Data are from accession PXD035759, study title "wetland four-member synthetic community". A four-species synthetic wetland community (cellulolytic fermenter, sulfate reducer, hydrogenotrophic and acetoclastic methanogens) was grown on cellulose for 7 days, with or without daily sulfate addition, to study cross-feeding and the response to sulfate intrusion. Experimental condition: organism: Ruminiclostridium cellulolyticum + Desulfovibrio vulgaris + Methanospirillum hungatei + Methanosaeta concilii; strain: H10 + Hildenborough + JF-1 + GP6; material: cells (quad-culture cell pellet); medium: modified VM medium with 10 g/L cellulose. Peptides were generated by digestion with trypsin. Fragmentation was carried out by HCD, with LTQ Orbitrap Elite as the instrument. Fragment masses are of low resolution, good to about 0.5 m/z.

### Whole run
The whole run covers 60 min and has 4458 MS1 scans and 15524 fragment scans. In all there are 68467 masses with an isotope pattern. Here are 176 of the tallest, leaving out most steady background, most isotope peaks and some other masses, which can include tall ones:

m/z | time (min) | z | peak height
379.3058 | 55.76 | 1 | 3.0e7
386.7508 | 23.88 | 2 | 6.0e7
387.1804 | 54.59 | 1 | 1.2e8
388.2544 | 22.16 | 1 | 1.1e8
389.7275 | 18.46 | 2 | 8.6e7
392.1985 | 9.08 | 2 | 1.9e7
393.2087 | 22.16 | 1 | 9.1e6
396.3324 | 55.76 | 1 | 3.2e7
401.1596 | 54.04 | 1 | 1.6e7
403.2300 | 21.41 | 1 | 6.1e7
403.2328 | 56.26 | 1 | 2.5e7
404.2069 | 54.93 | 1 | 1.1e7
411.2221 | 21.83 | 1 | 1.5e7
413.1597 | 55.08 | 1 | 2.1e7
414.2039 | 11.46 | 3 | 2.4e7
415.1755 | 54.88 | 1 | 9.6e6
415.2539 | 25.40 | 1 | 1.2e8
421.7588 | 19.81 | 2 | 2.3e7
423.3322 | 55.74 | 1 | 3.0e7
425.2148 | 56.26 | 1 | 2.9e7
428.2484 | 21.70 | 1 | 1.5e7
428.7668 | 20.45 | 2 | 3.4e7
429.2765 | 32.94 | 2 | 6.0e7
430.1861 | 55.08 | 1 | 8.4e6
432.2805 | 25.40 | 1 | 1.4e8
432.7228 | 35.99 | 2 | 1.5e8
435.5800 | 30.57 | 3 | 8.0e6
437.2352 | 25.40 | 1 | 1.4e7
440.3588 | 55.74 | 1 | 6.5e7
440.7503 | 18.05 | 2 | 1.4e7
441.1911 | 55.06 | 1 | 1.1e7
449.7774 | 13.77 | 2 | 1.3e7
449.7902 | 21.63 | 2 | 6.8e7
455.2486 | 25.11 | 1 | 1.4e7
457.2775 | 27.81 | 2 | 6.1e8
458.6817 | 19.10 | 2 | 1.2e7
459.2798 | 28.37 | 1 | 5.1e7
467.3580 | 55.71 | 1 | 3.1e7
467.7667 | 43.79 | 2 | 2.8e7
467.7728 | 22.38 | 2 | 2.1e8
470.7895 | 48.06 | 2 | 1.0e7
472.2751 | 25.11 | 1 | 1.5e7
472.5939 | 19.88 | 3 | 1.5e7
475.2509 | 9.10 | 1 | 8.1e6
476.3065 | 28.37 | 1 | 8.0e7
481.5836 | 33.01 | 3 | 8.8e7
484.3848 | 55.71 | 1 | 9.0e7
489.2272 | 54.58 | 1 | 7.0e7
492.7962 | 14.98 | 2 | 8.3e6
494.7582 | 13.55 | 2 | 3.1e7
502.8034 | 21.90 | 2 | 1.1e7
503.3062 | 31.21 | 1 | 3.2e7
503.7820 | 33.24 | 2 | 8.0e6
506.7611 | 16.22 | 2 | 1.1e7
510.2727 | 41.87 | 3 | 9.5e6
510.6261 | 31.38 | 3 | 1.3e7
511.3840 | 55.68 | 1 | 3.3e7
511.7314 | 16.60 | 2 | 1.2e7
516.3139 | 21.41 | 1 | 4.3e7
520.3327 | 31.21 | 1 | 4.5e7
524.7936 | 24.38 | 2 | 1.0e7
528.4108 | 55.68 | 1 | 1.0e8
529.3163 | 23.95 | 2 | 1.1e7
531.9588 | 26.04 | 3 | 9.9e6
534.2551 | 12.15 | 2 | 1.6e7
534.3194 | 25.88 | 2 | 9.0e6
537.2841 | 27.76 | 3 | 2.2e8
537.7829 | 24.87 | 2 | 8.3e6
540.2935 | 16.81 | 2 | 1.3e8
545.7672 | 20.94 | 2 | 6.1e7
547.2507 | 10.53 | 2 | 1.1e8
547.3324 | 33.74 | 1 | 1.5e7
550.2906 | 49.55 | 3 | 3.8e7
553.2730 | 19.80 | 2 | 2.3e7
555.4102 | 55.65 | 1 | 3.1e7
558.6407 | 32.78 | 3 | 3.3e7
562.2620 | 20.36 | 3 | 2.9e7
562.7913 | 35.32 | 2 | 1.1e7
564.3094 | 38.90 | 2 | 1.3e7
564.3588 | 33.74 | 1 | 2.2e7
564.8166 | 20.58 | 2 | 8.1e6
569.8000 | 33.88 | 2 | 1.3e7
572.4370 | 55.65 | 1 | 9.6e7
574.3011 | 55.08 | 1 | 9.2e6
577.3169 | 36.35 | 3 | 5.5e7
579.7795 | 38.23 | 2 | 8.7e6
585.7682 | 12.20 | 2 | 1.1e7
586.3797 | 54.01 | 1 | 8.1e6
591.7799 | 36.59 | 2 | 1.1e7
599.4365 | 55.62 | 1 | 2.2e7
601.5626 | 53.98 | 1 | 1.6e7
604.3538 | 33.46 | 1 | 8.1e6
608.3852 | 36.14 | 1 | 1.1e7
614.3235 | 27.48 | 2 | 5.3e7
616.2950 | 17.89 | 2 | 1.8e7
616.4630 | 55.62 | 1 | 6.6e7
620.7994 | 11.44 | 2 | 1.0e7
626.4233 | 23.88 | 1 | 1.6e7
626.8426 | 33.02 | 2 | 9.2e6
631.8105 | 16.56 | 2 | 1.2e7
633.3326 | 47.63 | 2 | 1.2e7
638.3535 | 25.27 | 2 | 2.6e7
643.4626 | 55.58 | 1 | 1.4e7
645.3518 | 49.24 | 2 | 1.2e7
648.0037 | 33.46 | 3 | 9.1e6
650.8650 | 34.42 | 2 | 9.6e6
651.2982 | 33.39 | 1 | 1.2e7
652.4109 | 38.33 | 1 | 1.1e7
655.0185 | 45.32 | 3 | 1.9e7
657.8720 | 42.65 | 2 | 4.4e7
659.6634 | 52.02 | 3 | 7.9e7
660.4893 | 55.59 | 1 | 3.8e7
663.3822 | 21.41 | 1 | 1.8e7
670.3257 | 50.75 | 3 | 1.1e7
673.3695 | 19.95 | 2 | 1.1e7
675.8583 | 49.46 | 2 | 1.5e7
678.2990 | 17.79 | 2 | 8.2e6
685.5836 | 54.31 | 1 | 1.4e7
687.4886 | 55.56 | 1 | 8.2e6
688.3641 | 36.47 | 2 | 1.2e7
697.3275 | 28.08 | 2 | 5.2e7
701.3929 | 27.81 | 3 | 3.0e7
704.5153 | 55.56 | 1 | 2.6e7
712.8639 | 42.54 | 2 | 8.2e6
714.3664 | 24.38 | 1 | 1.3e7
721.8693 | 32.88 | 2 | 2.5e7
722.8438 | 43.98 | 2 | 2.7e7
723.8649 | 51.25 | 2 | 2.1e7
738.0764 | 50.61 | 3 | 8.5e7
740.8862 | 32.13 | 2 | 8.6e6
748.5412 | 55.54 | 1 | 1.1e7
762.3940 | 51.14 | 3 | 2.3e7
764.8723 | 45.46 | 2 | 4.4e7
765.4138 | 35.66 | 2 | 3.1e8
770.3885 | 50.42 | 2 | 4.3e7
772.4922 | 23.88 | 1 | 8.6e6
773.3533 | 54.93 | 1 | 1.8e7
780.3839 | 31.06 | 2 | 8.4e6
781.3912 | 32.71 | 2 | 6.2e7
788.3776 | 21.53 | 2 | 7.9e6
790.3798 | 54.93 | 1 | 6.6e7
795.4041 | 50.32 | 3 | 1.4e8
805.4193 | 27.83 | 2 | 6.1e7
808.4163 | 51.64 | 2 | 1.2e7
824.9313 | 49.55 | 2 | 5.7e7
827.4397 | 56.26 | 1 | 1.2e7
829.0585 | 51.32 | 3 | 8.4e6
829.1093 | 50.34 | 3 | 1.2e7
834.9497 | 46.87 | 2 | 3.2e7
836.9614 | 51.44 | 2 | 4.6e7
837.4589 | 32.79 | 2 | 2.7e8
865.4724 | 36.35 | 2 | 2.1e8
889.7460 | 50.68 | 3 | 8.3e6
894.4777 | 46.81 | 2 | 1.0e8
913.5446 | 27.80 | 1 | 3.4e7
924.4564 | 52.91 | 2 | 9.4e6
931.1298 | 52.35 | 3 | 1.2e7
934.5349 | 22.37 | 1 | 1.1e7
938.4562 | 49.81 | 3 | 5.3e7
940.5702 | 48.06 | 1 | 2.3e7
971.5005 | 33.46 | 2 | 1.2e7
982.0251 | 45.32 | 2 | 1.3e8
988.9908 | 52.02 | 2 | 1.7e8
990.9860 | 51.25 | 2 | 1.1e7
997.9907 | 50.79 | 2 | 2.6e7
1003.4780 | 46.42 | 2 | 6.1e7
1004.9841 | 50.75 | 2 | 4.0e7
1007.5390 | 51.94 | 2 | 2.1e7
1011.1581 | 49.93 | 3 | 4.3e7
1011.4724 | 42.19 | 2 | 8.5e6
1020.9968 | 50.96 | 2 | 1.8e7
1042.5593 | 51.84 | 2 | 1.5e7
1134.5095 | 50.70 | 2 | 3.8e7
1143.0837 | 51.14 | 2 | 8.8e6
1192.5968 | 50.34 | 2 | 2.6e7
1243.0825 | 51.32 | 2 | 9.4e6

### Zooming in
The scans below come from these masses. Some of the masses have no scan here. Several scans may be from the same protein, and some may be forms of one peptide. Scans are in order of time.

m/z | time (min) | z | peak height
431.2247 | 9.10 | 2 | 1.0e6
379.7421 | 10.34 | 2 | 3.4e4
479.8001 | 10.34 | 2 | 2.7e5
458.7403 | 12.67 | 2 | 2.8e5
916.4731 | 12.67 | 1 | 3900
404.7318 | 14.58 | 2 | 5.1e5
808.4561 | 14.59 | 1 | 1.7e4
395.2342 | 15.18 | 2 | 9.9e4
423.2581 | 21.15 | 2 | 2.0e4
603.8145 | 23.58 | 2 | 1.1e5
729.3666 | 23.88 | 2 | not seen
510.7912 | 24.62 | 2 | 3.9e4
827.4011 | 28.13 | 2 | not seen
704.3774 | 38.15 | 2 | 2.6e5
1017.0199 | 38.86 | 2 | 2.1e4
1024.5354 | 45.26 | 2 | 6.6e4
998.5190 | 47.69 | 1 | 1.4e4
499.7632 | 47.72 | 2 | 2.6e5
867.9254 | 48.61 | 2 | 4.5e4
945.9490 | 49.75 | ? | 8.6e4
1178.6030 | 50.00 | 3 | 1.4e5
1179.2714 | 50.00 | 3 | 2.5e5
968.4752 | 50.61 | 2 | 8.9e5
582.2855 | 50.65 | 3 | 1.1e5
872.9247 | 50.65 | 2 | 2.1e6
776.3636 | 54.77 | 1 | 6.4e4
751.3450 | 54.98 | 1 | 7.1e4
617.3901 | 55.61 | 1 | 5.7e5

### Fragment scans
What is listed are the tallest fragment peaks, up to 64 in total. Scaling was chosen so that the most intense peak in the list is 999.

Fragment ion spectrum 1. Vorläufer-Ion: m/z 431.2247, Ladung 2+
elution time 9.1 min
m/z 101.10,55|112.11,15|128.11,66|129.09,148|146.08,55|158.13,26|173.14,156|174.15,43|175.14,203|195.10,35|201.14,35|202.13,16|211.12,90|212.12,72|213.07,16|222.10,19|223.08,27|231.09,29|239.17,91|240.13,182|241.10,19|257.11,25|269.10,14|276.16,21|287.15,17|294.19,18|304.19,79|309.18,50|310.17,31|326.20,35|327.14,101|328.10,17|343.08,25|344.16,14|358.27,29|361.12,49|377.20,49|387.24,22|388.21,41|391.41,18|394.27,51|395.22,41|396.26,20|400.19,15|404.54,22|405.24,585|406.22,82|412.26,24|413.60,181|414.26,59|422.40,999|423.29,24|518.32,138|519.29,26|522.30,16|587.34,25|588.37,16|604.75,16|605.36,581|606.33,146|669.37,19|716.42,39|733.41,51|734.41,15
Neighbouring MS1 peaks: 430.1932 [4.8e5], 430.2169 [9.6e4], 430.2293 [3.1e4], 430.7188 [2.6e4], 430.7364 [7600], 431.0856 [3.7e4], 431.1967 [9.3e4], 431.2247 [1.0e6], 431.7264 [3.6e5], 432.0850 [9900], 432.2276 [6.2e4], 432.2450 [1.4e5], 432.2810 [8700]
Labelled peaks:
  175.14 y1 +R
  304.19 y2 +E
  405.24 y3 +T
  518.32 y4 +I
  605.36 y5 +S
  733.41 y6 +Q
  257.11 b2 +QQ
  158.13 y1-NH3
  387.24 y3-H2O
  388.21 y3-NH3
  587.34 y5-H2O
  716.42 y6-NH3
  239.17 b2-H2O
  240.13 b2-NH3
  326.20 b3-H2O
  327.14 b3-NH3
  101.10 a1
  422.40 precursor-H2O++
  406.22 y3 isotope
  519.29 y4 isotope
  606.33 y5 isotope
  734.41 y6 isotope
Best candidate: QQSITER
Match confidence: 0.99
Protein: S-layer domain protein (Ccel_3397, B8I1Q0)

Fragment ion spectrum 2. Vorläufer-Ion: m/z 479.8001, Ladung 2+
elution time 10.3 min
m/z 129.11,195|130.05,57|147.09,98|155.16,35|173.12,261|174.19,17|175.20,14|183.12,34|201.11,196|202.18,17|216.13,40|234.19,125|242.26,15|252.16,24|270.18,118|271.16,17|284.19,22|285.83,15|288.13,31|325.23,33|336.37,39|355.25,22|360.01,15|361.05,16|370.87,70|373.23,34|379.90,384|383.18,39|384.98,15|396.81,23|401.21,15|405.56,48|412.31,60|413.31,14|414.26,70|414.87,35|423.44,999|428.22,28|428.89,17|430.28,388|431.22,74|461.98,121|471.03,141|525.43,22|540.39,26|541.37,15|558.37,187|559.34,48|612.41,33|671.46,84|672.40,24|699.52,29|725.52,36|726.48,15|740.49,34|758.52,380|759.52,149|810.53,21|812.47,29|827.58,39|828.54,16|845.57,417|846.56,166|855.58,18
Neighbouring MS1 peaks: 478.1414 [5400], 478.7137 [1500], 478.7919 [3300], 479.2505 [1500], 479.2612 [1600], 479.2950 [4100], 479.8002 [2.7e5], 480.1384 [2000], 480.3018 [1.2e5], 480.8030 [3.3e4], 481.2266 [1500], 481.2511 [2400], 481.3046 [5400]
Labelled peaks:
  147.09 y1 +K
  234.19 y2 +S
  430.28 y4 +PV
  558.37 y5 +K
  671.46 y6 +I
  336.37 y6++
  758.52 y7 +S
  379.90 y7++
  845.57 y8 +S
  423.44 y8++
  201.11 b2 +IS
  288.13 b3 +S
  401.21 b4 +I
  725.52 b7 +KPV
  812.47 b8 +S
  129.11 y1-H2O
  216.13 y2-H2O
  412.31 y4-H2O
  540.39 y5-H2O
  740.49 y7-H2O
  827.58 y8-H2O
  183.12 b2-H2O
  270.18 b3-H2O
  383.18 b4-H2O
  173.12 a2
  373.23 a4
  471.03 precursor-H2O++
  431.22 y4 isotope
  559.34 y5 isotope
  672.40 y6 isotope
  726.48 b7 isotope
  759.52 y7 isotope
  846.56 y8 isotope
Best candidate: ISSIKPVSK
Match confidence: 0.99
Protein: S-layer domain protein (Ccel_3397, B8I1Q0)

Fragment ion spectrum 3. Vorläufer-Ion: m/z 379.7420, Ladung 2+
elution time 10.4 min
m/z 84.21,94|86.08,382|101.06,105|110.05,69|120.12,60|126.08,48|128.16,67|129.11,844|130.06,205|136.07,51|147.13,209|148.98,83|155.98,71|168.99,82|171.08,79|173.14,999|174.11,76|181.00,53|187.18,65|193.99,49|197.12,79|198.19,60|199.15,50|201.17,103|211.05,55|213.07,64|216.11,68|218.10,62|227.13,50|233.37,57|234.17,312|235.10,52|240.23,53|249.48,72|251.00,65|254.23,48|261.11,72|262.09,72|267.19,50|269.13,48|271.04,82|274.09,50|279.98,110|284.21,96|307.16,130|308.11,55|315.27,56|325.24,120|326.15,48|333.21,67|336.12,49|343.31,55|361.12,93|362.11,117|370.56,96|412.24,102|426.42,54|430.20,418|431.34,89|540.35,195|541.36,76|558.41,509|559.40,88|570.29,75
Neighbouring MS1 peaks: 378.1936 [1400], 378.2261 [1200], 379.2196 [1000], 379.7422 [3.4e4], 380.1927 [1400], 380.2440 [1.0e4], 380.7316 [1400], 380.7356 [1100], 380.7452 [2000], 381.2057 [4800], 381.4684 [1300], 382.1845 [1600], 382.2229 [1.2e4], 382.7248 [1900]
Compared with scan 2, this peptide measures about 200.12 Da lighter. The two peak together, so the shorter may have broken off the longer in the ion source. The peaks in common include scan 2's y1, y2, y4 and y5. Shifted by that mass, divided by the ion's charge: scan 2's b4 to 201.17 (b2 here), y7++ to 279.98 (y5++ here).
Labelled peaks:
  147.13 y1 +K
  234.17 y2 +S
  333.21 y3 +V
  430.20 y4 +P
  558.41 y5 +K
  279.98 y5++
  201.17 b2 +SI
  426.42 b4 +KP
  129.11 y1-H2O
  315.27 y3-H2O
  412.24 y4-H2O
  540.35 y5-H2O
  173.14 a2
  370.56 precursor-H2O++
  86.08 L/I immonium
  431.34 y4 isotope
  559.40 y5 isotope
Best candidate: SIKPVSK
Match confidence: 0.99
Protein: S-layer domain protein (Ccel_3397, B8I1Q0)

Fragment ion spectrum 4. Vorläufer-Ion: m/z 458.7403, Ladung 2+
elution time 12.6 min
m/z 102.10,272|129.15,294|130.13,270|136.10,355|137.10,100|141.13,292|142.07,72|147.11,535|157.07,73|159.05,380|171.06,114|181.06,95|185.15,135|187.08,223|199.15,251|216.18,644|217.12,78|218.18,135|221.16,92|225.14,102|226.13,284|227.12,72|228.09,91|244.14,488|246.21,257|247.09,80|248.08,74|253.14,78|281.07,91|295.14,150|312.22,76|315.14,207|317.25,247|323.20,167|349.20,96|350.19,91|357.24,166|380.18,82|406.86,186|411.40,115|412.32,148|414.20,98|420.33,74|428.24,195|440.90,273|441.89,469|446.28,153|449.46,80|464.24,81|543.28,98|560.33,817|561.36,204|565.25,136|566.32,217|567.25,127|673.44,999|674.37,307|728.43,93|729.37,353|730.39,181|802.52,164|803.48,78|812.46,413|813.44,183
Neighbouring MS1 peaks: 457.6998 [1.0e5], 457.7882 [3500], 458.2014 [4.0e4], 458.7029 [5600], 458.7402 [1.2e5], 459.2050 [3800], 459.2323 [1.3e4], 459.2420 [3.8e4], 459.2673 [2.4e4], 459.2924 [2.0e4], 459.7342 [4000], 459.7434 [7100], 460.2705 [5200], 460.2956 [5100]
Labelled peaks:
  147.11 y1 +K
  246.21 y2 +V
  317.25 y3 +A
  446.28 y4 +E
  560.33 y5 +N
  673.44 y6 +L
  802.52 y7 +E
  244.14 b2 +NE
  357.24 b3 +L
  129.15 y1-H2O
  428.24 y4-H2O
  543.28 y5-NH3
  226.13 b2-H2O
  216.18 a2
  561.36 y5 isotope
  674.37 y6 isotope
  803.48 y7 isotope
Best candidate: NELNEAVK
Match confidence: 0.99
Protein: Anti-sigma factor antagonist (Ccel_0398, B8I5W6)

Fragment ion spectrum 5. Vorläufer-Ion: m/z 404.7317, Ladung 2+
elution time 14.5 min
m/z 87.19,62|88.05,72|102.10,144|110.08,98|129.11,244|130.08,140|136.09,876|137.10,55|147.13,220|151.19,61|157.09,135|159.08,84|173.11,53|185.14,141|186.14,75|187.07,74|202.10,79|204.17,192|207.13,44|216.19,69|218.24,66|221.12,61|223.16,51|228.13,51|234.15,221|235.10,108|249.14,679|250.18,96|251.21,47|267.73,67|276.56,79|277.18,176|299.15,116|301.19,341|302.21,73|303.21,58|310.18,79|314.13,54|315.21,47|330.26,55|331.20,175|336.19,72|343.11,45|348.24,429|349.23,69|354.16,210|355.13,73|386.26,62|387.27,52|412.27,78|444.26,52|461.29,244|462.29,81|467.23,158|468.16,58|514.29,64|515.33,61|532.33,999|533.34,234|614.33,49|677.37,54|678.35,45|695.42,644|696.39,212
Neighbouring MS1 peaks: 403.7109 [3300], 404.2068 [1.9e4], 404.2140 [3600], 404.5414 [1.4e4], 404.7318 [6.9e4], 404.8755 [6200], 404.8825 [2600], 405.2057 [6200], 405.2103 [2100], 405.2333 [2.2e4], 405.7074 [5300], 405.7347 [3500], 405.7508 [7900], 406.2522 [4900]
Labelled peaks:
  147.13 y1 +K
  234.15 y2 +S
  532.33 y5 +ALN
  695.42 y6 +Y
  277.18 b2 +IY
  129.11 y1-H2O
  216.19 y2-H2O
  514.29 y5-H2O
  677.37 y6-H2O
  249.14 a2
  331.20 y3-NH3 or b3-NH3
  348.24 y3 or b3
  461.29 y4 or b4
  136.09 Y immonium
  533.34 y5 isotope
  696.39 y6 isotope
Best candidate: IYALNSK
Match confidence: 0.99
Protein: S-layer domain protein (Ccel_3397, B8I1Q0)

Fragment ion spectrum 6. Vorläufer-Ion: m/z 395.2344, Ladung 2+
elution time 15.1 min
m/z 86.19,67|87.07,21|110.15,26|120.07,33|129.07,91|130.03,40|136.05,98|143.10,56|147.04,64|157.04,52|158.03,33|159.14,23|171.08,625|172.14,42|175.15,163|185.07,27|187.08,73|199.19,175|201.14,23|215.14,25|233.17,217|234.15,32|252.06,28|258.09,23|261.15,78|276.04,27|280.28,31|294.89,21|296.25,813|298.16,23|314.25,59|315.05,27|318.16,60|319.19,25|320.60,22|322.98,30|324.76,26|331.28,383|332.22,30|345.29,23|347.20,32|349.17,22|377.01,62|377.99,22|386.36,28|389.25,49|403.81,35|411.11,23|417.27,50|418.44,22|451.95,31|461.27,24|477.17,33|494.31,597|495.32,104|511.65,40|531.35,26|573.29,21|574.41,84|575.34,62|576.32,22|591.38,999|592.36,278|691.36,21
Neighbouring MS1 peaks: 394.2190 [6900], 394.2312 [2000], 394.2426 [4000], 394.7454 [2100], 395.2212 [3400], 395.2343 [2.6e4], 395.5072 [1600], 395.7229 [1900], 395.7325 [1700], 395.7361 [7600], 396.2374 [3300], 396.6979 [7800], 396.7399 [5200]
Labelled peaks:
  175.15 y1 +R
  331.28 y3 +GV
  494.31 y4 +Y
  591.38 y5 +P
  199.19 b2 +VV
  296.25 b3 +P
  314.25 y3-NH3
  574.41 y5-NH3
  171.08 a2
  136.05 Y immonium
  495.32 y4 isotope
  592.36 y5 isotope
Best candidate: VVPYGVR
Match confidence: 0.99
Protein: Serine hydroxymethyltransferase (glyA, B8I2N8)

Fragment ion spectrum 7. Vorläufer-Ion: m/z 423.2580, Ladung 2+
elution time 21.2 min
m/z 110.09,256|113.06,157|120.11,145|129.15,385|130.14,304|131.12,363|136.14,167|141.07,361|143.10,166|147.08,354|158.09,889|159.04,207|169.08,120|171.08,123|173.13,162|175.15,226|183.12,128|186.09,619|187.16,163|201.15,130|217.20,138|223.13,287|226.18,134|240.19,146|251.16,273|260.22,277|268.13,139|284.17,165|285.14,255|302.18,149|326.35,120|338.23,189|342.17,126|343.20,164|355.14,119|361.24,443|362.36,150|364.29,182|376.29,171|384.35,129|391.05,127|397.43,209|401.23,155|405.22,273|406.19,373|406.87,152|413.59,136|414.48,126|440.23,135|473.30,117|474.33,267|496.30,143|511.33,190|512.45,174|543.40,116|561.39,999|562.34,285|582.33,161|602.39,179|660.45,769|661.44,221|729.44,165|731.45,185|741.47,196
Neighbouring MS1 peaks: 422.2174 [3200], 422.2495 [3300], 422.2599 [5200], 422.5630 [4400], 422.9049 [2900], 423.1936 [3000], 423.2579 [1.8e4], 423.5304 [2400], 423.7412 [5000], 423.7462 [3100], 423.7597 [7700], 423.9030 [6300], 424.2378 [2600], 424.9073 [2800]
Labelled peaks:
  147.08 y1 +K
  260.22 y2 +L
  361.24 y3 +T
  474.33 y4 +L
  561.39 y5 +S
  660.45 y6 +V
  731.45 y7 +A
  186.09 b2 +NA
  285.14 b3 +V
  129.15 y1-H2O
  343.20 y3-H2O
  543.40 y5-H2O
  169.08 b2-NH3
  268.13 b3-NH3
  355.14 b4-NH3
  158.09 a2
  362.36 y3 isotope
  562.34 y5 isotope
  661.44 y6 isotope
Best candidate: NAVSLTLK
Match confidence: 0.99
Protein: S-layer domain protein (Ccel_3397, B8I1Q0)

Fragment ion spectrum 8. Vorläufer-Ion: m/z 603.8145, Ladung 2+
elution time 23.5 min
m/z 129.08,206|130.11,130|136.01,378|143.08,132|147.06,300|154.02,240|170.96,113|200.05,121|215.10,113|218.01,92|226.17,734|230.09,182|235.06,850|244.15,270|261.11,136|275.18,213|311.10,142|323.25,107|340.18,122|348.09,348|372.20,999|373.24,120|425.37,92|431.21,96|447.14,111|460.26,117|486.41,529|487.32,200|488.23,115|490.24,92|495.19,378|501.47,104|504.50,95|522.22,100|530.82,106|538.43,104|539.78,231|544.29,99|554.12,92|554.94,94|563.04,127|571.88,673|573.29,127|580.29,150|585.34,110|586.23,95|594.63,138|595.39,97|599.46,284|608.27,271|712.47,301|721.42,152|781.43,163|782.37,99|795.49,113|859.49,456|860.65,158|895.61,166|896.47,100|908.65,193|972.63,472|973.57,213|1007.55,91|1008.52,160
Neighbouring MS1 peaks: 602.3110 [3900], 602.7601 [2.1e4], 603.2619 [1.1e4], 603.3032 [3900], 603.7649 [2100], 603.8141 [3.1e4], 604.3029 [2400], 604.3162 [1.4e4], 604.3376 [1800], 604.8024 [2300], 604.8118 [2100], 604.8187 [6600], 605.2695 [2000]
Labelled peaks:
  147.06 y1 +Q
  275.18 y2 +K
  372.20 y3 +P
  486.41 y4 +N
  599.46 y5 +L
  712.47 y6 +I
  859.49 y7 +M[+15.9949]
  972.63 y8 +I
  235.06 b2 +SM[+15.9949]
  348.09 b3 +I
  495.19 b4 +M[+15.9949]
  608.27 b5 +I
  721.42 b6 +L
  129.08 y1-H2O
  580.29 a5
  373.24 y3 isotope
  487.32 y4 isotope
  860.65 y7 isotope
  973.57 y8 isotope
Best candidate: SM[+15.9949]IM[+15.9949]ILNPKQ
Match confidence: 0.99
Protein: Translation initiation factor IF-3 (infC, B8I0U0)

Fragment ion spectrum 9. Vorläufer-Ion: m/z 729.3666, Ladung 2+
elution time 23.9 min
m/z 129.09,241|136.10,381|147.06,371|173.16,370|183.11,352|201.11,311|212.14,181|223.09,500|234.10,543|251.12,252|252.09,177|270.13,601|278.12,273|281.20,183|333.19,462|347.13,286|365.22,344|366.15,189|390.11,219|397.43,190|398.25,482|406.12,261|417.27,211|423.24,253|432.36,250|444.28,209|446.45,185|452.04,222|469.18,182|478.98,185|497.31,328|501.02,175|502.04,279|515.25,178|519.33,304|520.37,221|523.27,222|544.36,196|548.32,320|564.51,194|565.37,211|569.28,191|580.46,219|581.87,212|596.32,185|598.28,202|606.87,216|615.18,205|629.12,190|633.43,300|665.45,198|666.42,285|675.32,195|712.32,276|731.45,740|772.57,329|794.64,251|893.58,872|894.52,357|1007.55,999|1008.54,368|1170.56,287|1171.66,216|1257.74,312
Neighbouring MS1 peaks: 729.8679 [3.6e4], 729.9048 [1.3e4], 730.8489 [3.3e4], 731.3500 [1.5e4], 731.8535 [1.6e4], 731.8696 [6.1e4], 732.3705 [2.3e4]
Labelled peaks:
  147.06 y1 +K
  234.10 y2 +S
  333.19 y3 +V
  432.36 y4 +V
  519.33 y5 +S
  633.43 y6 +N
  893.58 y8 +YP
  1007.55 y9 +N
  1170.56 y10 +Y
  1257.74 y11 +S
  201.11 b2 +LS
  565.37 b5 +SYN
  129.09 y1-H2O
  183.11 b2-H2O
  270.13 b3-H2O
  548.32 b5-NH3
  173.16 a2
  423.24 a4
  136.10 Y immonium
  894.52 y8 isotope
  1008.54 y9 isotope
  1171.66 y10 isotope
Best candidate: LSSYNYPNSVVSK
Match confidence: 0.99
Protein: Sulfatase (Ccel_3207, B8I0U1)

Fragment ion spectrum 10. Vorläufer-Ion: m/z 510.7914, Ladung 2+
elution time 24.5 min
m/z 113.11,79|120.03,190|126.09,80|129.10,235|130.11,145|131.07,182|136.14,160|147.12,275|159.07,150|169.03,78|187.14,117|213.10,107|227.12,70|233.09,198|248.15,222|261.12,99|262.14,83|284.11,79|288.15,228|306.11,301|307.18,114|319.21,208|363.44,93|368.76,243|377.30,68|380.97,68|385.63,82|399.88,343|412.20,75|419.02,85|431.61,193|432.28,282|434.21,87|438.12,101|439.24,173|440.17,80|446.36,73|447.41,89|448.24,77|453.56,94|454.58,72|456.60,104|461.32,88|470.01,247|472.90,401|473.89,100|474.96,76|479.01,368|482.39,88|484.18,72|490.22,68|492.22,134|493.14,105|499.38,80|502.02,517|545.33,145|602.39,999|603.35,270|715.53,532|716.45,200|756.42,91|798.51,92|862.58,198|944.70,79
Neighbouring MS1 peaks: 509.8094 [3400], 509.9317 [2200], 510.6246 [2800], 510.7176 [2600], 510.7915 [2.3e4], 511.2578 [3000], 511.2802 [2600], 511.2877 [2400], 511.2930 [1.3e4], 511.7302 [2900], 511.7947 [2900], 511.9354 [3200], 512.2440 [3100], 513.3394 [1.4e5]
Labelled peaks:
  147.12 y1 +K
  248.15 y2 +T
  319.21 y3 +A
  432.28 y4 +L
  545.33 y5 +I
  602.39 y6 +G
  715.53 y7 +I
  862.58 y8 +M[+15.9949]
  482.39 y9++ +T
  159.07 b2 +GT
  306.11 b3 +M[+15.9949]
  129.10 y1-H2O
  288.15 b3-H2O
  131.07 a2
  502.02 precursor-H2O++
  603.35 y6 isotope
  716.45 y7 isotope
Best candidate: GTM[+15.9949]IGILATK
Match confidence: 0.99
Protein: Translation initiation factor IF-3 (infC, B8I0U0)

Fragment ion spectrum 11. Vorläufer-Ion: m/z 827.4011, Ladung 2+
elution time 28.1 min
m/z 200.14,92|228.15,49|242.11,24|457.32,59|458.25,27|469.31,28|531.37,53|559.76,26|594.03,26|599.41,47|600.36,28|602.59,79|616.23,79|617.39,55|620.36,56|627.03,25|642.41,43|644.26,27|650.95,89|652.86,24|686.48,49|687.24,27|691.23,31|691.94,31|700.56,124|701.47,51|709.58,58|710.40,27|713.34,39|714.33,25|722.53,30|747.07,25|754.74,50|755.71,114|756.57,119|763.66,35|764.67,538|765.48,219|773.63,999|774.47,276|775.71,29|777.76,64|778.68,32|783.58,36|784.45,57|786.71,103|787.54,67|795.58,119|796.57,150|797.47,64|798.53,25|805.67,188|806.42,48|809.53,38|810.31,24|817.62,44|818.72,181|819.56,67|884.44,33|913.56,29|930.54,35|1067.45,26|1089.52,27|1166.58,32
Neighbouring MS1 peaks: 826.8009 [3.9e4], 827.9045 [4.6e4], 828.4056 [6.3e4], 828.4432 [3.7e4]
Labelled peaks: none
Best candidate: none found

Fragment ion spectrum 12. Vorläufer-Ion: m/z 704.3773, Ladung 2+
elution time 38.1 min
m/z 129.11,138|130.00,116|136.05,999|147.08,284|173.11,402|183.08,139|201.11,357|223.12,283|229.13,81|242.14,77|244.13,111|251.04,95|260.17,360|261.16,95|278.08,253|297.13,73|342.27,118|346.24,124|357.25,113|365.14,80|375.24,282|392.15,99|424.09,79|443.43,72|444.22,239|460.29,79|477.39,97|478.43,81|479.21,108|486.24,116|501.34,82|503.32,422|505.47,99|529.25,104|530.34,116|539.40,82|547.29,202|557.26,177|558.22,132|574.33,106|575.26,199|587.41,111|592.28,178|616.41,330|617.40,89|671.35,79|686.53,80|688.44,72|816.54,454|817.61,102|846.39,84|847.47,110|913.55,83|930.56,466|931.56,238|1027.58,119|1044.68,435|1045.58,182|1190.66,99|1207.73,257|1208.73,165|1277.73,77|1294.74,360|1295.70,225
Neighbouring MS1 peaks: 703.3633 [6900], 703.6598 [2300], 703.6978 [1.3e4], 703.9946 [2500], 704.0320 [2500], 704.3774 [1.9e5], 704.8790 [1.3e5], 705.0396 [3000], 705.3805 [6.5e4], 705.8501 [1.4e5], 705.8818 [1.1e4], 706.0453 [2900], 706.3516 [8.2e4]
Labelled peaks:
  147.08 y1 +K
  260.17 y2 +I
  375.24 y3 +D
  503.32 y4 +Q
  616.41 y5 +L
  816.54 y7 +LS
  930.56 y8 +N
  1044.68 y9 +N
  1207.73 y10 +Y
  1294.74 y11 +S
  201.11 b2 +IS
  592.28 b5 +YNN
  129.11 y1-H2O
  242.14 y2-H2O
  357.25 y3-H2O
  486.24 y4-NH3
  913.55 y8-NH3
  1027.58 y9-NH3
  1190.66 y10-NH3
  1277.73 y11-NH3
  183.08 b2-H2O
  346.24 b3-H2O
  460.29 b4-H2O
  574.33 b5-H2O
  575.26 b5-NH3
  688.44 b6-NH3
  173.11 a2
  136.05 Y immonium
  617.40 y5 isotope
  817.61 y7 isotope
  931.56 y8 isotope
  1045.58 y9 isotope
  1208.73 y10 isotope
  1295.70 y11 isotope
Best candidate: ISYNNLSLQDIK
Match confidence: 0.99
Protein: Pvc16 N-terminal domain-containing protein (Ccel_1500, B8I226)

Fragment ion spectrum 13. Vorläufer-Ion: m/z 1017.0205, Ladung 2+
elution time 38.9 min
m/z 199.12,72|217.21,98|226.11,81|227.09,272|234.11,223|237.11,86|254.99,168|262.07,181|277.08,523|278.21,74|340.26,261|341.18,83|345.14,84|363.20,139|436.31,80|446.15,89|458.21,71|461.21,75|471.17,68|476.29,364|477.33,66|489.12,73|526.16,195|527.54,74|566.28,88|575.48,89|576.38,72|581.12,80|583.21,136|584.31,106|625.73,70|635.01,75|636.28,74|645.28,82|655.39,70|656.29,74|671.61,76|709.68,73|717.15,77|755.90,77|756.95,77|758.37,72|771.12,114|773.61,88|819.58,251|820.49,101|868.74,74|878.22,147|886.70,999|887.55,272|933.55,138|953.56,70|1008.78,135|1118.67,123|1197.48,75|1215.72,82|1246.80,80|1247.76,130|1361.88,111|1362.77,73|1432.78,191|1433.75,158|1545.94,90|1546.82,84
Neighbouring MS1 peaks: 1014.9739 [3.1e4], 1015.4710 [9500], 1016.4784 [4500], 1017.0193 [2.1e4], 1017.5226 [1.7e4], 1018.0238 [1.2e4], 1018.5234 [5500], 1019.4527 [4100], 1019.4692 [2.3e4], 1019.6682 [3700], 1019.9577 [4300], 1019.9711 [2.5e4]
Labelled peaks:
  363.20 y3 +ESK
  476.29 y4 +L
  575.48 y5 +V
  819.58 y7 +PF
  933.55 y8 +N
  1118.67 y10 +GK
  1246.80 y11 +Q
  1361.88 y12 +D
  1432.78 y13 +A
  717.15 y13++
  1545.94 y14 +L
  773.61 y14++
  886.70 y16++ +PE
  262.07 b2 +FN
  217.21 y2-NH3
  345.14 y3-H2O
  458.21 y4-H2O
  471.17 b4-NH3
  583.21 b5-H2O
  655.39 b6-NH3
  1197.48 b11-NH3
  234.11 y2 or a2
  477.33 y4 isotope
  820.49 y7 isotope
  1362.77 y12 isotope
  1433.75 y13 isotope
  1546.82 y14 isotope
Best candidate: FNPELADQGKNPFVLESK
Match confidence: 0.99
Protein: Pyruvate:ferredoxin oxidoreductase (poR, Q726T1, Nitratidesulfovibrio vulgaris)

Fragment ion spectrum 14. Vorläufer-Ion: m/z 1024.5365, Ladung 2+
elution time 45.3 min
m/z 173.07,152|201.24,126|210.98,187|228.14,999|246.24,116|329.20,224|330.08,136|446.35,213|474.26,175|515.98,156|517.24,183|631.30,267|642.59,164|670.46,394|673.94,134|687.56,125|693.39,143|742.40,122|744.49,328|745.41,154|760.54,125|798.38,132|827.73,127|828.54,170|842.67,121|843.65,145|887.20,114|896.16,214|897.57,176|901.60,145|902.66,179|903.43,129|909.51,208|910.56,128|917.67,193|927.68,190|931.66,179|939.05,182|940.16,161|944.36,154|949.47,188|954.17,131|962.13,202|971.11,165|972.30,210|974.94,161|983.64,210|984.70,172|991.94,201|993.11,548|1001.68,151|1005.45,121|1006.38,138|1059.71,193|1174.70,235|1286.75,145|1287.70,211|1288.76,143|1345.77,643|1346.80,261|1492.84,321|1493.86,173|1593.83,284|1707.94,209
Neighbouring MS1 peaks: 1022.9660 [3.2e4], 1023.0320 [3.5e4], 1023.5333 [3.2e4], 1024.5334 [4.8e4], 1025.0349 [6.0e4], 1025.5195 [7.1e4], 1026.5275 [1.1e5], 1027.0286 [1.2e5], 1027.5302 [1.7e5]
Labelled peaks:
  246.24 y2 +VK
  446.35 y4 +SI
  517.24 y5 +A
  631.30 y6 +N
  744.49 y7 +L
  843.65 y8 +V
  1059.71 y10 +SE
  1174.70 y11 +D
  1288.76 y12 +N
  1345.77 y13 +G
  1492.84 y14 +F
  1593.83 y15 +T
  1707.94 y16 +N
  228.14 b2 +VQ
  760.54 b7
  742.40 b7-H2O
  1286.75 b12-H2O
  1287.70 b12-NH3
  745.41 y7 isotope
  1346.80 y13 isotope
  1493.86 y14 isotope
Best candidate: VQINTFGNDSEVLNASIVK
Match confidence: 0.99
Protein: S-layer domain protein (Ccel_3397, B8I1Q0)

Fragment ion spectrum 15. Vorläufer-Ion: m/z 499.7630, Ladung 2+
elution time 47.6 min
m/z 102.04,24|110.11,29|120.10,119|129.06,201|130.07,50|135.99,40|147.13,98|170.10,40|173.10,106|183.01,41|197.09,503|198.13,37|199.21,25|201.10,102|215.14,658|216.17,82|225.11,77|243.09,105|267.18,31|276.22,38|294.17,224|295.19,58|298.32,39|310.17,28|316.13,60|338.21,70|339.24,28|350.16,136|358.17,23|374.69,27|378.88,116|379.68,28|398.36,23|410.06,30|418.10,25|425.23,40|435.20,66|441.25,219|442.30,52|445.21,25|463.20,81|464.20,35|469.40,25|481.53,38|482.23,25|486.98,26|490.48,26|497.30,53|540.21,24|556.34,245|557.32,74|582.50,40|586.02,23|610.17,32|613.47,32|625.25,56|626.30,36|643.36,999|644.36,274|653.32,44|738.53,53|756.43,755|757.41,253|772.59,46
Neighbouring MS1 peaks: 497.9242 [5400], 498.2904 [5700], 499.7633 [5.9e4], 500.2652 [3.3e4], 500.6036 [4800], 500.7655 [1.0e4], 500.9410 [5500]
Labelled peaks:
  147.13 y1 +K
  294.17 y2 +F
  441.25 y3 +F
  556.34 y4 +D
  643.36 y5 +S
  756.43 y6 +L
  378.88 y6++
  243.09 b2 +EI
  129.06 y1-H2O
  276.22 y2-H2O
  625.25 y5-H2O
  225.11 b2-H2O
  338.21 b3-H2O
  425.23 b4-H2O
  540.21 b5-H2O
  102.04 a1
  215.14 a2
  120.10 F immonium
  442.30 y3 isotope
  557.32 y4 isotope
  644.36 y5 isotope
  757.41 y6 isotope
Best candidate: EILSDFFK
Match confidence: 0.99
Protein: S-layer domain protein (Ccel_3397, B8I1Q0)

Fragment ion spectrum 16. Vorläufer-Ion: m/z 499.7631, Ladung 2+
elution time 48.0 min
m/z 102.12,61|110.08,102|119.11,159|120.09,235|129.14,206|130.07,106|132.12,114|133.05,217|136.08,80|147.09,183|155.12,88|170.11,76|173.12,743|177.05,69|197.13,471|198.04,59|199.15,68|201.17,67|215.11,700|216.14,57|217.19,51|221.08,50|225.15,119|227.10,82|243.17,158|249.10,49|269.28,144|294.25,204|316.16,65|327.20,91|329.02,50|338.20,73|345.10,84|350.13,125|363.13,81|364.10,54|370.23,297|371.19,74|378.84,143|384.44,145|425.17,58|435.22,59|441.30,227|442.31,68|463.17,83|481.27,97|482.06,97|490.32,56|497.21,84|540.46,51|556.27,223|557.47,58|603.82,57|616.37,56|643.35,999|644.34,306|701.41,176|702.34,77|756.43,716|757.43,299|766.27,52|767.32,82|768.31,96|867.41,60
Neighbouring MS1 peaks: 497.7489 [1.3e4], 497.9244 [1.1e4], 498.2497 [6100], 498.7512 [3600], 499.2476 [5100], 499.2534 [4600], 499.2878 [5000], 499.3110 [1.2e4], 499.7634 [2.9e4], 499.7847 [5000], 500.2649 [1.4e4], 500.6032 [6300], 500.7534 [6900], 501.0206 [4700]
Same precursor as scan 15 and at about the same time. Recurring here: scan 15's b2, y1, y2, y3, y4, y5, y6 and y6++.
Labelled peaks:
  147.09 y1 +K
  294.25 y2 +F
  441.30 y3 +F
  556.27 y4 +D
  643.35 y5 +S
  756.43 y6 +L
  378.84 y6++
  435.22 y7++ +I
  243.17 b2 +EI
  129.14 y1-H2O
  225.15 b2-H2O
  338.20 b3-H2O
  102.12 a1
  215.11 a2
  120.09 F immonium
  442.31 y3 isotope
  557.47 y4 isotope
  644.34 y5 isotope
  757.43 y6 isotope
Best candidate: EILSDFFK
Match confidence: 0.99
Protein: S-layer domain protein (Ccel_3397, B8I1Q0)

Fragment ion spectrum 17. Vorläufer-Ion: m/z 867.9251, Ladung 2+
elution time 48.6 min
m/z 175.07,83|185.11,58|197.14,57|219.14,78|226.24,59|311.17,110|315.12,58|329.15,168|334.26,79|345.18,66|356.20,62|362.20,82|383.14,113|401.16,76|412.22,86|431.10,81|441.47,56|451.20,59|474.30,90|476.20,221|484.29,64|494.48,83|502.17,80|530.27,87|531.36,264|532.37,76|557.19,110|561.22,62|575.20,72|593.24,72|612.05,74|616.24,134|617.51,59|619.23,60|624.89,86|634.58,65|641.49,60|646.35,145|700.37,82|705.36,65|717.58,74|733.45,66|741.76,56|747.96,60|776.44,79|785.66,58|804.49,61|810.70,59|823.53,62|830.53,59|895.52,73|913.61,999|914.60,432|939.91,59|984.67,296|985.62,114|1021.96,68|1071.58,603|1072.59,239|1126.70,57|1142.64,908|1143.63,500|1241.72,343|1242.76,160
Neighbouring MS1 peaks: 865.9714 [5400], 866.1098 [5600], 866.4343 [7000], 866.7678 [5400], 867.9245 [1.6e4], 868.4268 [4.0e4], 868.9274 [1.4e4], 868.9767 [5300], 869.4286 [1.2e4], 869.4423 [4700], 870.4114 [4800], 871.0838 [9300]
Labelled peaks:
  175.07 y1 +R
  345.18 y3 +VA
  531.36 y4 +W
  913.61 y8
  984.67 y9 +A
  1071.58 y10 +S
  1142.64 y11 +A
  1241.72 y12 +V
  810.70 y16++
  593.24 b6
  700.37 y6-NH3
  895.52 y8-H2O
  329.15 b4-H2O
  476.20 b5-H2O
  733.45 b8-H2O
  804.49 b9-H2O
  646.35 y5 or b7-H2O
  532.37 y4 isotope
  914.60 y8 isotope
  985.62 y9 isotope
  1072.59 y10 isotope
  1143.63 y11 isotope
  1242.76 y12 isotope
Best candidate: DGSSFVASAPVADWVAR
Match confidence: 0.99
Protein: Lipoprotein, putative (DVU_0761, Q72E18, Nitratidesulfovibrio vulgaris)

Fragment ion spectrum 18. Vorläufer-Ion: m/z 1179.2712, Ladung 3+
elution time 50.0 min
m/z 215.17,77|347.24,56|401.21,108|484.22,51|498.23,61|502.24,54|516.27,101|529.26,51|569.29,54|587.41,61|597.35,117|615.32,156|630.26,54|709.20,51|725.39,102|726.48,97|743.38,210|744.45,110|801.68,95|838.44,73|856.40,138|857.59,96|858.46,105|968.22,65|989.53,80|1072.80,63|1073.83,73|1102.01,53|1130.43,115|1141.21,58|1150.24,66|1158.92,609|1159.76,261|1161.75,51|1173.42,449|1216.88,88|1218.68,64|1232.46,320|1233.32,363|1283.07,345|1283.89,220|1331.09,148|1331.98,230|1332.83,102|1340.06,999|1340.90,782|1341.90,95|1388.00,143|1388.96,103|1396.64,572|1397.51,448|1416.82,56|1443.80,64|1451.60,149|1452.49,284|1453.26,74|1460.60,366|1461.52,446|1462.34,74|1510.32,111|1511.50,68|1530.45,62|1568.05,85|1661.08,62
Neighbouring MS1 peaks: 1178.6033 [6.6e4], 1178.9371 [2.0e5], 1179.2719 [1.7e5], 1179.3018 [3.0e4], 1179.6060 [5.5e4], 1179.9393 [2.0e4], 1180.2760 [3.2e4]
Labelled peaks:
  347.24 y3 +TVK
  989.53 y9
  1216.88 y11 +VK
  1416.82 y13 +SI
  709.20 y13++
  858.46 y16++ +LN[+0.9840]A
  1073.83 y20++
  1130.43 y21++ +N
  1158.92 y22++ +G
  1232.46 y23++ +F
  1283.07 y24++ +T
  1340.06 y25++ +N
  1396.64 y26++ +I
  1460.60 y27++ +Q
  1510.32 y28++ +V
  1568.05 y29++ +D
  1661.08 y31++ +AD
  215.17 b2 +LT
  401.21 b4 +AD
  516.27 b5 +D
  615.32 b6 +V
  743.38 b7 +Q
  856.40 b8 +I
  1218.68 b11 +NTF
  1150.24 y22-H2O++
  1331.09 y25-H2O++
  1388.00 y26-H2O++
  498.23 b5-H2O
  597.35 b6-H2O
  725.39 b7-H2O
  838.44 b8-H2O
  587.41 a6
  744.45 b7 isotope
  857.59 b8 isotope
Best candidate: LTADDVQINTFGNDSEVLN[+0.9840]ASIVKQEGNTLTVK as its M+1 isotope
Match confidence: 0.55
Runners-up: LTADDVQINTFGN[+0.9840]DSEVLNASIVKQEGNTLTVK as its M+1 isotope (prob. 0.20); LTADDVQINTFGNDSEVLNASIVKQEGNTLTVK as its M+2 isotope (prob. 0.10); none of these (prob. 0.15)
Protein: S-layer domain protein (Ccel_3397, B8I1Q0)

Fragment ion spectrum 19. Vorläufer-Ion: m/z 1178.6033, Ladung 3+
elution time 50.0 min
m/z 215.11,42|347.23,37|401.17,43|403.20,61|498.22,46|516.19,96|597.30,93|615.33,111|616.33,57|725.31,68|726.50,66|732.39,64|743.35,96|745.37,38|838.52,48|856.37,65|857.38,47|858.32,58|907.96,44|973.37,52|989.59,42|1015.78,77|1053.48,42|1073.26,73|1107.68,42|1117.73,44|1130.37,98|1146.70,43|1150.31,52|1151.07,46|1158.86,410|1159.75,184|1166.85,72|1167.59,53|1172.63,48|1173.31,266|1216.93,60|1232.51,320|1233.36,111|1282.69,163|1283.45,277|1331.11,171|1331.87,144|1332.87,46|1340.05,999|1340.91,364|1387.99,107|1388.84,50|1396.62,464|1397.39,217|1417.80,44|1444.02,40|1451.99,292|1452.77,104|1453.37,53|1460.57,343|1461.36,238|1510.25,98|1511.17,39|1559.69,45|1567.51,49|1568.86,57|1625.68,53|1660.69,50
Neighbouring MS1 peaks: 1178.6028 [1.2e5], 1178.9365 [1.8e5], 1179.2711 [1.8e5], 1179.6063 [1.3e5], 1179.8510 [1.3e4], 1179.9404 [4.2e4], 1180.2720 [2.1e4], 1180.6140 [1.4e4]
Labelled peaks:
  347.23 y3 +TVK
  732.39 y7
  989.59 y9 +QE
  1117.73 y10 +K
  858.32 y16++
  1015.78 y19++ +SEV
  1073.26 y20++ +D
  1130.37 y21++ +N
  1158.86 y22++ +G
  1232.51 y23++ +F
  1282.69 y24++ +T
  1340.05 y25++ +N
  1396.62 y26++ +I
  1460.57 y27++ +Q
  1510.25 y28++ +V
  1567.51 y29++ +D
  215.11 b2 +LT
  401.17 b4 +AD
  516.19 b5 +D
  615.33 b6 +V
  743.35 b7 +Q
  856.37 b8 +I
  498.22 b5-H2O
  597.30 b6-H2O
  725.31 b7-H2O
  838.52 b8-H2O
  1053.48 b10-H2O
  1331.11 y25-H2O++ or y25-NH3++
  616.33 b6 isotope
Best candidate: LTADDVQINTFGNDSEVLNASIVKQEGNTLTVK
Match confidence: 0.99
Protein: S-layer domain protein (Ccel_3397, B8I1Q0)

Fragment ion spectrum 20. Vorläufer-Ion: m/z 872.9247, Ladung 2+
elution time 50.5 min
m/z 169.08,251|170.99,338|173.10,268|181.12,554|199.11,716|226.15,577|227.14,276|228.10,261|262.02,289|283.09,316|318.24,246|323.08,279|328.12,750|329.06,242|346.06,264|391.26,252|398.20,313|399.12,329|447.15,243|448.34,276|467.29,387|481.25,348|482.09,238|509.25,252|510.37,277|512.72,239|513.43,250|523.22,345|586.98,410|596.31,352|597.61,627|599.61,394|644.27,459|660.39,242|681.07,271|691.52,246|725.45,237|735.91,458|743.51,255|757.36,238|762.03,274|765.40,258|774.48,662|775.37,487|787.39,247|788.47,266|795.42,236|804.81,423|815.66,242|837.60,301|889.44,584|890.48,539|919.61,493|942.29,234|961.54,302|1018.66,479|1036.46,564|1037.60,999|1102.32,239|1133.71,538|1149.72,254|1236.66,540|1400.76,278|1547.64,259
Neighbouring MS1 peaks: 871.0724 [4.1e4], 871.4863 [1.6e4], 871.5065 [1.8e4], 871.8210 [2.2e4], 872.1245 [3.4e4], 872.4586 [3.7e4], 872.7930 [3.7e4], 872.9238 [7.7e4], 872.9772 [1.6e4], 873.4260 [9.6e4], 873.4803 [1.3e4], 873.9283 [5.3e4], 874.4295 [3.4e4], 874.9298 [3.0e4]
Labelled peaks:
  774.48 y7
  889.44 y8 +D
  1036.46 y9 +F
  1149.72 y10 +I
  1236.66 y11 +S
  199.11 b2 +PT
  346.06 b3 +F
  509.25 b4 +Y
  596.31 b5 +S
  757.36 y7-NH3
  815.66 y14-H2O++
  181.12 b2-H2O
  328.12 b3-H2O
  170.99 a2
  318.24 a3
  481.25 a4
  691.52 y12-H2O++ or b6-H2O
Best candidate: PTFYSIFDGDNEIVK
Match confidence: 0.99
Protein: S-layer domain protein (Ccel_3397, B8I1Q0)

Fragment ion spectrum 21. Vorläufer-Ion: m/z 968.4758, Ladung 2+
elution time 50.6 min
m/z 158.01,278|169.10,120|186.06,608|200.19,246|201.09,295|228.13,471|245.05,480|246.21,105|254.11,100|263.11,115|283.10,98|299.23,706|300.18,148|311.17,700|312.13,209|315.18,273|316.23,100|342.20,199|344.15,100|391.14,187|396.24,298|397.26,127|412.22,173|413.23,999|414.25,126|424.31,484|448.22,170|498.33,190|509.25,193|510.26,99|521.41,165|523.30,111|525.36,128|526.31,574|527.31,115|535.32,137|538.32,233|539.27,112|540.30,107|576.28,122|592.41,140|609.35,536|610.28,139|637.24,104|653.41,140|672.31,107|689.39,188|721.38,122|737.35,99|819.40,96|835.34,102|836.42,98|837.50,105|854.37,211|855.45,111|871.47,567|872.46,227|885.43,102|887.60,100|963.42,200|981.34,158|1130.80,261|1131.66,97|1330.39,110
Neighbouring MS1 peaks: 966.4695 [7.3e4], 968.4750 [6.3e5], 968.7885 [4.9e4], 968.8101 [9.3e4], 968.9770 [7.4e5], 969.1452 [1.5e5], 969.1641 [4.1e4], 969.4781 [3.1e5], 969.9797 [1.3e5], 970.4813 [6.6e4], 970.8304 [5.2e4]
Labelled peaks:
  263.11 y2 +ED
  448.22 y4 +NA
  871.47 y8
  186.06 b2 +NA
  299.23 b3 +I
  413.23 b4 +N
  526.31 b5 +I
  689.39 b6 +Y
  836.42 b7 +F
  245.05 y2-H2O
  854.37 y8-NH3
  169.10 b2-NH3
  396.24 b4-NH3
  509.25 b5-NH3
  672.31 b6-NH3
  819.40 b7-NH3
  498.33 a5
  414.25 b4 isotope
  527.31 b5 isotope
  855.45 y8-NH3 isotope
  872.46 y8 isotope
Best candidate: NAINIYFTQPVNINAED
Match confidence: 0.99
Protein: S-layer domain protein (Ccel_3397, B8I1Q0)

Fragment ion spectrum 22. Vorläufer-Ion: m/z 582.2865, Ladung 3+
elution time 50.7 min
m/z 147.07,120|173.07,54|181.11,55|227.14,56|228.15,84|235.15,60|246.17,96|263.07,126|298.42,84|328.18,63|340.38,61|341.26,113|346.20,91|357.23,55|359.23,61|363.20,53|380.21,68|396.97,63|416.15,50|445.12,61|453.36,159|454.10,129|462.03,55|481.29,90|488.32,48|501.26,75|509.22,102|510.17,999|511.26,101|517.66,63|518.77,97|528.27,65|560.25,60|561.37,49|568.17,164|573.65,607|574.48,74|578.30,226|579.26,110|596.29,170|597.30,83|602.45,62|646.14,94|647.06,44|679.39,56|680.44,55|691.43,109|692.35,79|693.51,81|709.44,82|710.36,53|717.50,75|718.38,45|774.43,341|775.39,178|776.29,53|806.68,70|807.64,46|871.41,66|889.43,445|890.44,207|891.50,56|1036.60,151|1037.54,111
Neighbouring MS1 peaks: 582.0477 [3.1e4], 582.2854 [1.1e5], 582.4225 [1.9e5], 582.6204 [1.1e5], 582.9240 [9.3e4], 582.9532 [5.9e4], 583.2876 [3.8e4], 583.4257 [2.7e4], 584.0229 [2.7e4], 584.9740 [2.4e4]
The same neutral mass as scan 20, at another charge and at about the same time. The peaks in common include that scan's b3, b4, b5, y7, y8 and y9.
Labelled peaks:
  147.07 y1 +K
  246.17 y2 +V
  359.23 y3 +I
  488.32 y4 +E
  602.45 y5 +N
  717.50 y6 +D
  774.43 y7 +G
  889.43 y8 +D
  1036.60 y9 +F
  518.77 y9++
  346.20 b3 +PTF
  509.22 b4 +Y
  596.29 b5 +S
  709.44 b6 +I
  228.15 y2-H2O
  341.26 y3-H2O
  871.41 y8-H2O
  181.11 b2-H2O
  328.18 b3-H2O
  578.30 b5-H2O
  481.29 a4
  691.43 b6-H2O or y12-H2O++
  579.26 b5-H2O isotope
  597.30 b5 isotope
  718.38 y6 isotope
  775.39 y7 isotope
  890.44 y8 isotope
  1037.54 y9 isotope
Best candidate: PTFYSIFDGDNEIVK
Match confidence: 0.99
Protein: S-layer domain protein (Ccel_3397, B8I1Q0)

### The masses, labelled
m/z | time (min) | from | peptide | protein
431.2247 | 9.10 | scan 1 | QQSITER | S-layer domain protein (B8I1Q0)
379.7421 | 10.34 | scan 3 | SIKPVSK | S-layer domain protein (B8I1Q0)
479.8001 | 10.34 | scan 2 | ISSIKPVSK | S-layer domain protein (B8I1Q0)
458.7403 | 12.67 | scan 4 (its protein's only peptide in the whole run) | NELNEAVK | Anti-sigma factor antagonist (B8I5W6) (rests on one peptide)
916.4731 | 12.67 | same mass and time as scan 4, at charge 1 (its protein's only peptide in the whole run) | NELNEAVK | Anti-sigma factor antagonist (B8I5W6) (rests on one peptide)
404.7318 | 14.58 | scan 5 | IYALNSK | S-layer domain protein (B8I1Q0)
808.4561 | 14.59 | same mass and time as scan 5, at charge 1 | IYALNSK | S-layer domain protein (B8I1Q0)
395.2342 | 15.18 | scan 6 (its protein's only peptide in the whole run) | VVPYGVR | glyA (rests on one peptide)
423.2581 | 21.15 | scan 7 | NAVSLTLK | S-layer domain protein (B8I1Q0)
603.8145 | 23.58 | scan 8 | SM[+15.9949]IM[+15.9949]ILNPKQ | infC
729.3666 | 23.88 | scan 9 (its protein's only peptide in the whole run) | LSSYNYPNSVVSK | Sulfatase (B8I0U1) (rests on one peptide)
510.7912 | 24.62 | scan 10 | GTM[+15.9949]IGILATK | infC
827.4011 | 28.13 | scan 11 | not assigned | -
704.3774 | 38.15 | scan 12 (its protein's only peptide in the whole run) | ISYNNLSLQDIK | Pvc16 N-terminal domain-containing protein (B8I226) (rests on one peptide)
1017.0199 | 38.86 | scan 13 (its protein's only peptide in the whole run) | FNPELADQGKNPFVLESK | poR (rests on one peptide)
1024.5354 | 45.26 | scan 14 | VQINTFGNDSEVLNASIVK | S-layer domain protein (B8I1Q0)
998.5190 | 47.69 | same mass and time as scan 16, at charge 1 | EILSDFFK | S-layer domain protein (B8I1Q0)
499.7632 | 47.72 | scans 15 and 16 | EILSDFFK | S-layer domain protein (B8I1Q0)
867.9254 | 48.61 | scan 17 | DGSSFVASAPVADWVAR | Lipoprotein, putative (Q72E18)
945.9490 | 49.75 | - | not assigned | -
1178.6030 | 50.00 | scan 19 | LTADDVQINTFGNDSEVLNASIVKQEGNTLTVK | S-layer domain protein (B8I1Q0)
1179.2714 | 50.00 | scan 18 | LTADDVQINTFGNDSEVLN[+0.9840]ASIVKQEGNTLTVK as its M+1 isotope (uncertain) | S-layer domain protein (B8I1Q0)
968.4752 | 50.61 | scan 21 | NAINIYFTQPVNINAED | S-layer domain protein (B8I1Q0)
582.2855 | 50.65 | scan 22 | PTFYSIFDGDNEIVK | S-layer domain protein (B8I1Q0)
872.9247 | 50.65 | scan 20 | PTFYSIFDGDNEIVK | S-layer domain protein (B8I1Q0)
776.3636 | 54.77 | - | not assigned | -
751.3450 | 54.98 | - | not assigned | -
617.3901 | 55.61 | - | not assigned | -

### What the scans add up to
- Scans 1, 2, 3, 5, 7, 14, 15, 16, 18, 19, 20, 21 and 22: 10 peptides of S-layer domain protein (Ccel_3397, B8I1Q0). These scans cover residues 250-282, 322-370, 386-393, 444-450 and 526-532 of its 760 residues.
- Scans 8 and 10: 2 peptides of Translation initiation factor IF-3 (infC, B8I0U0). These scans cover residues 18-27 and 155-164 of its 164 residues.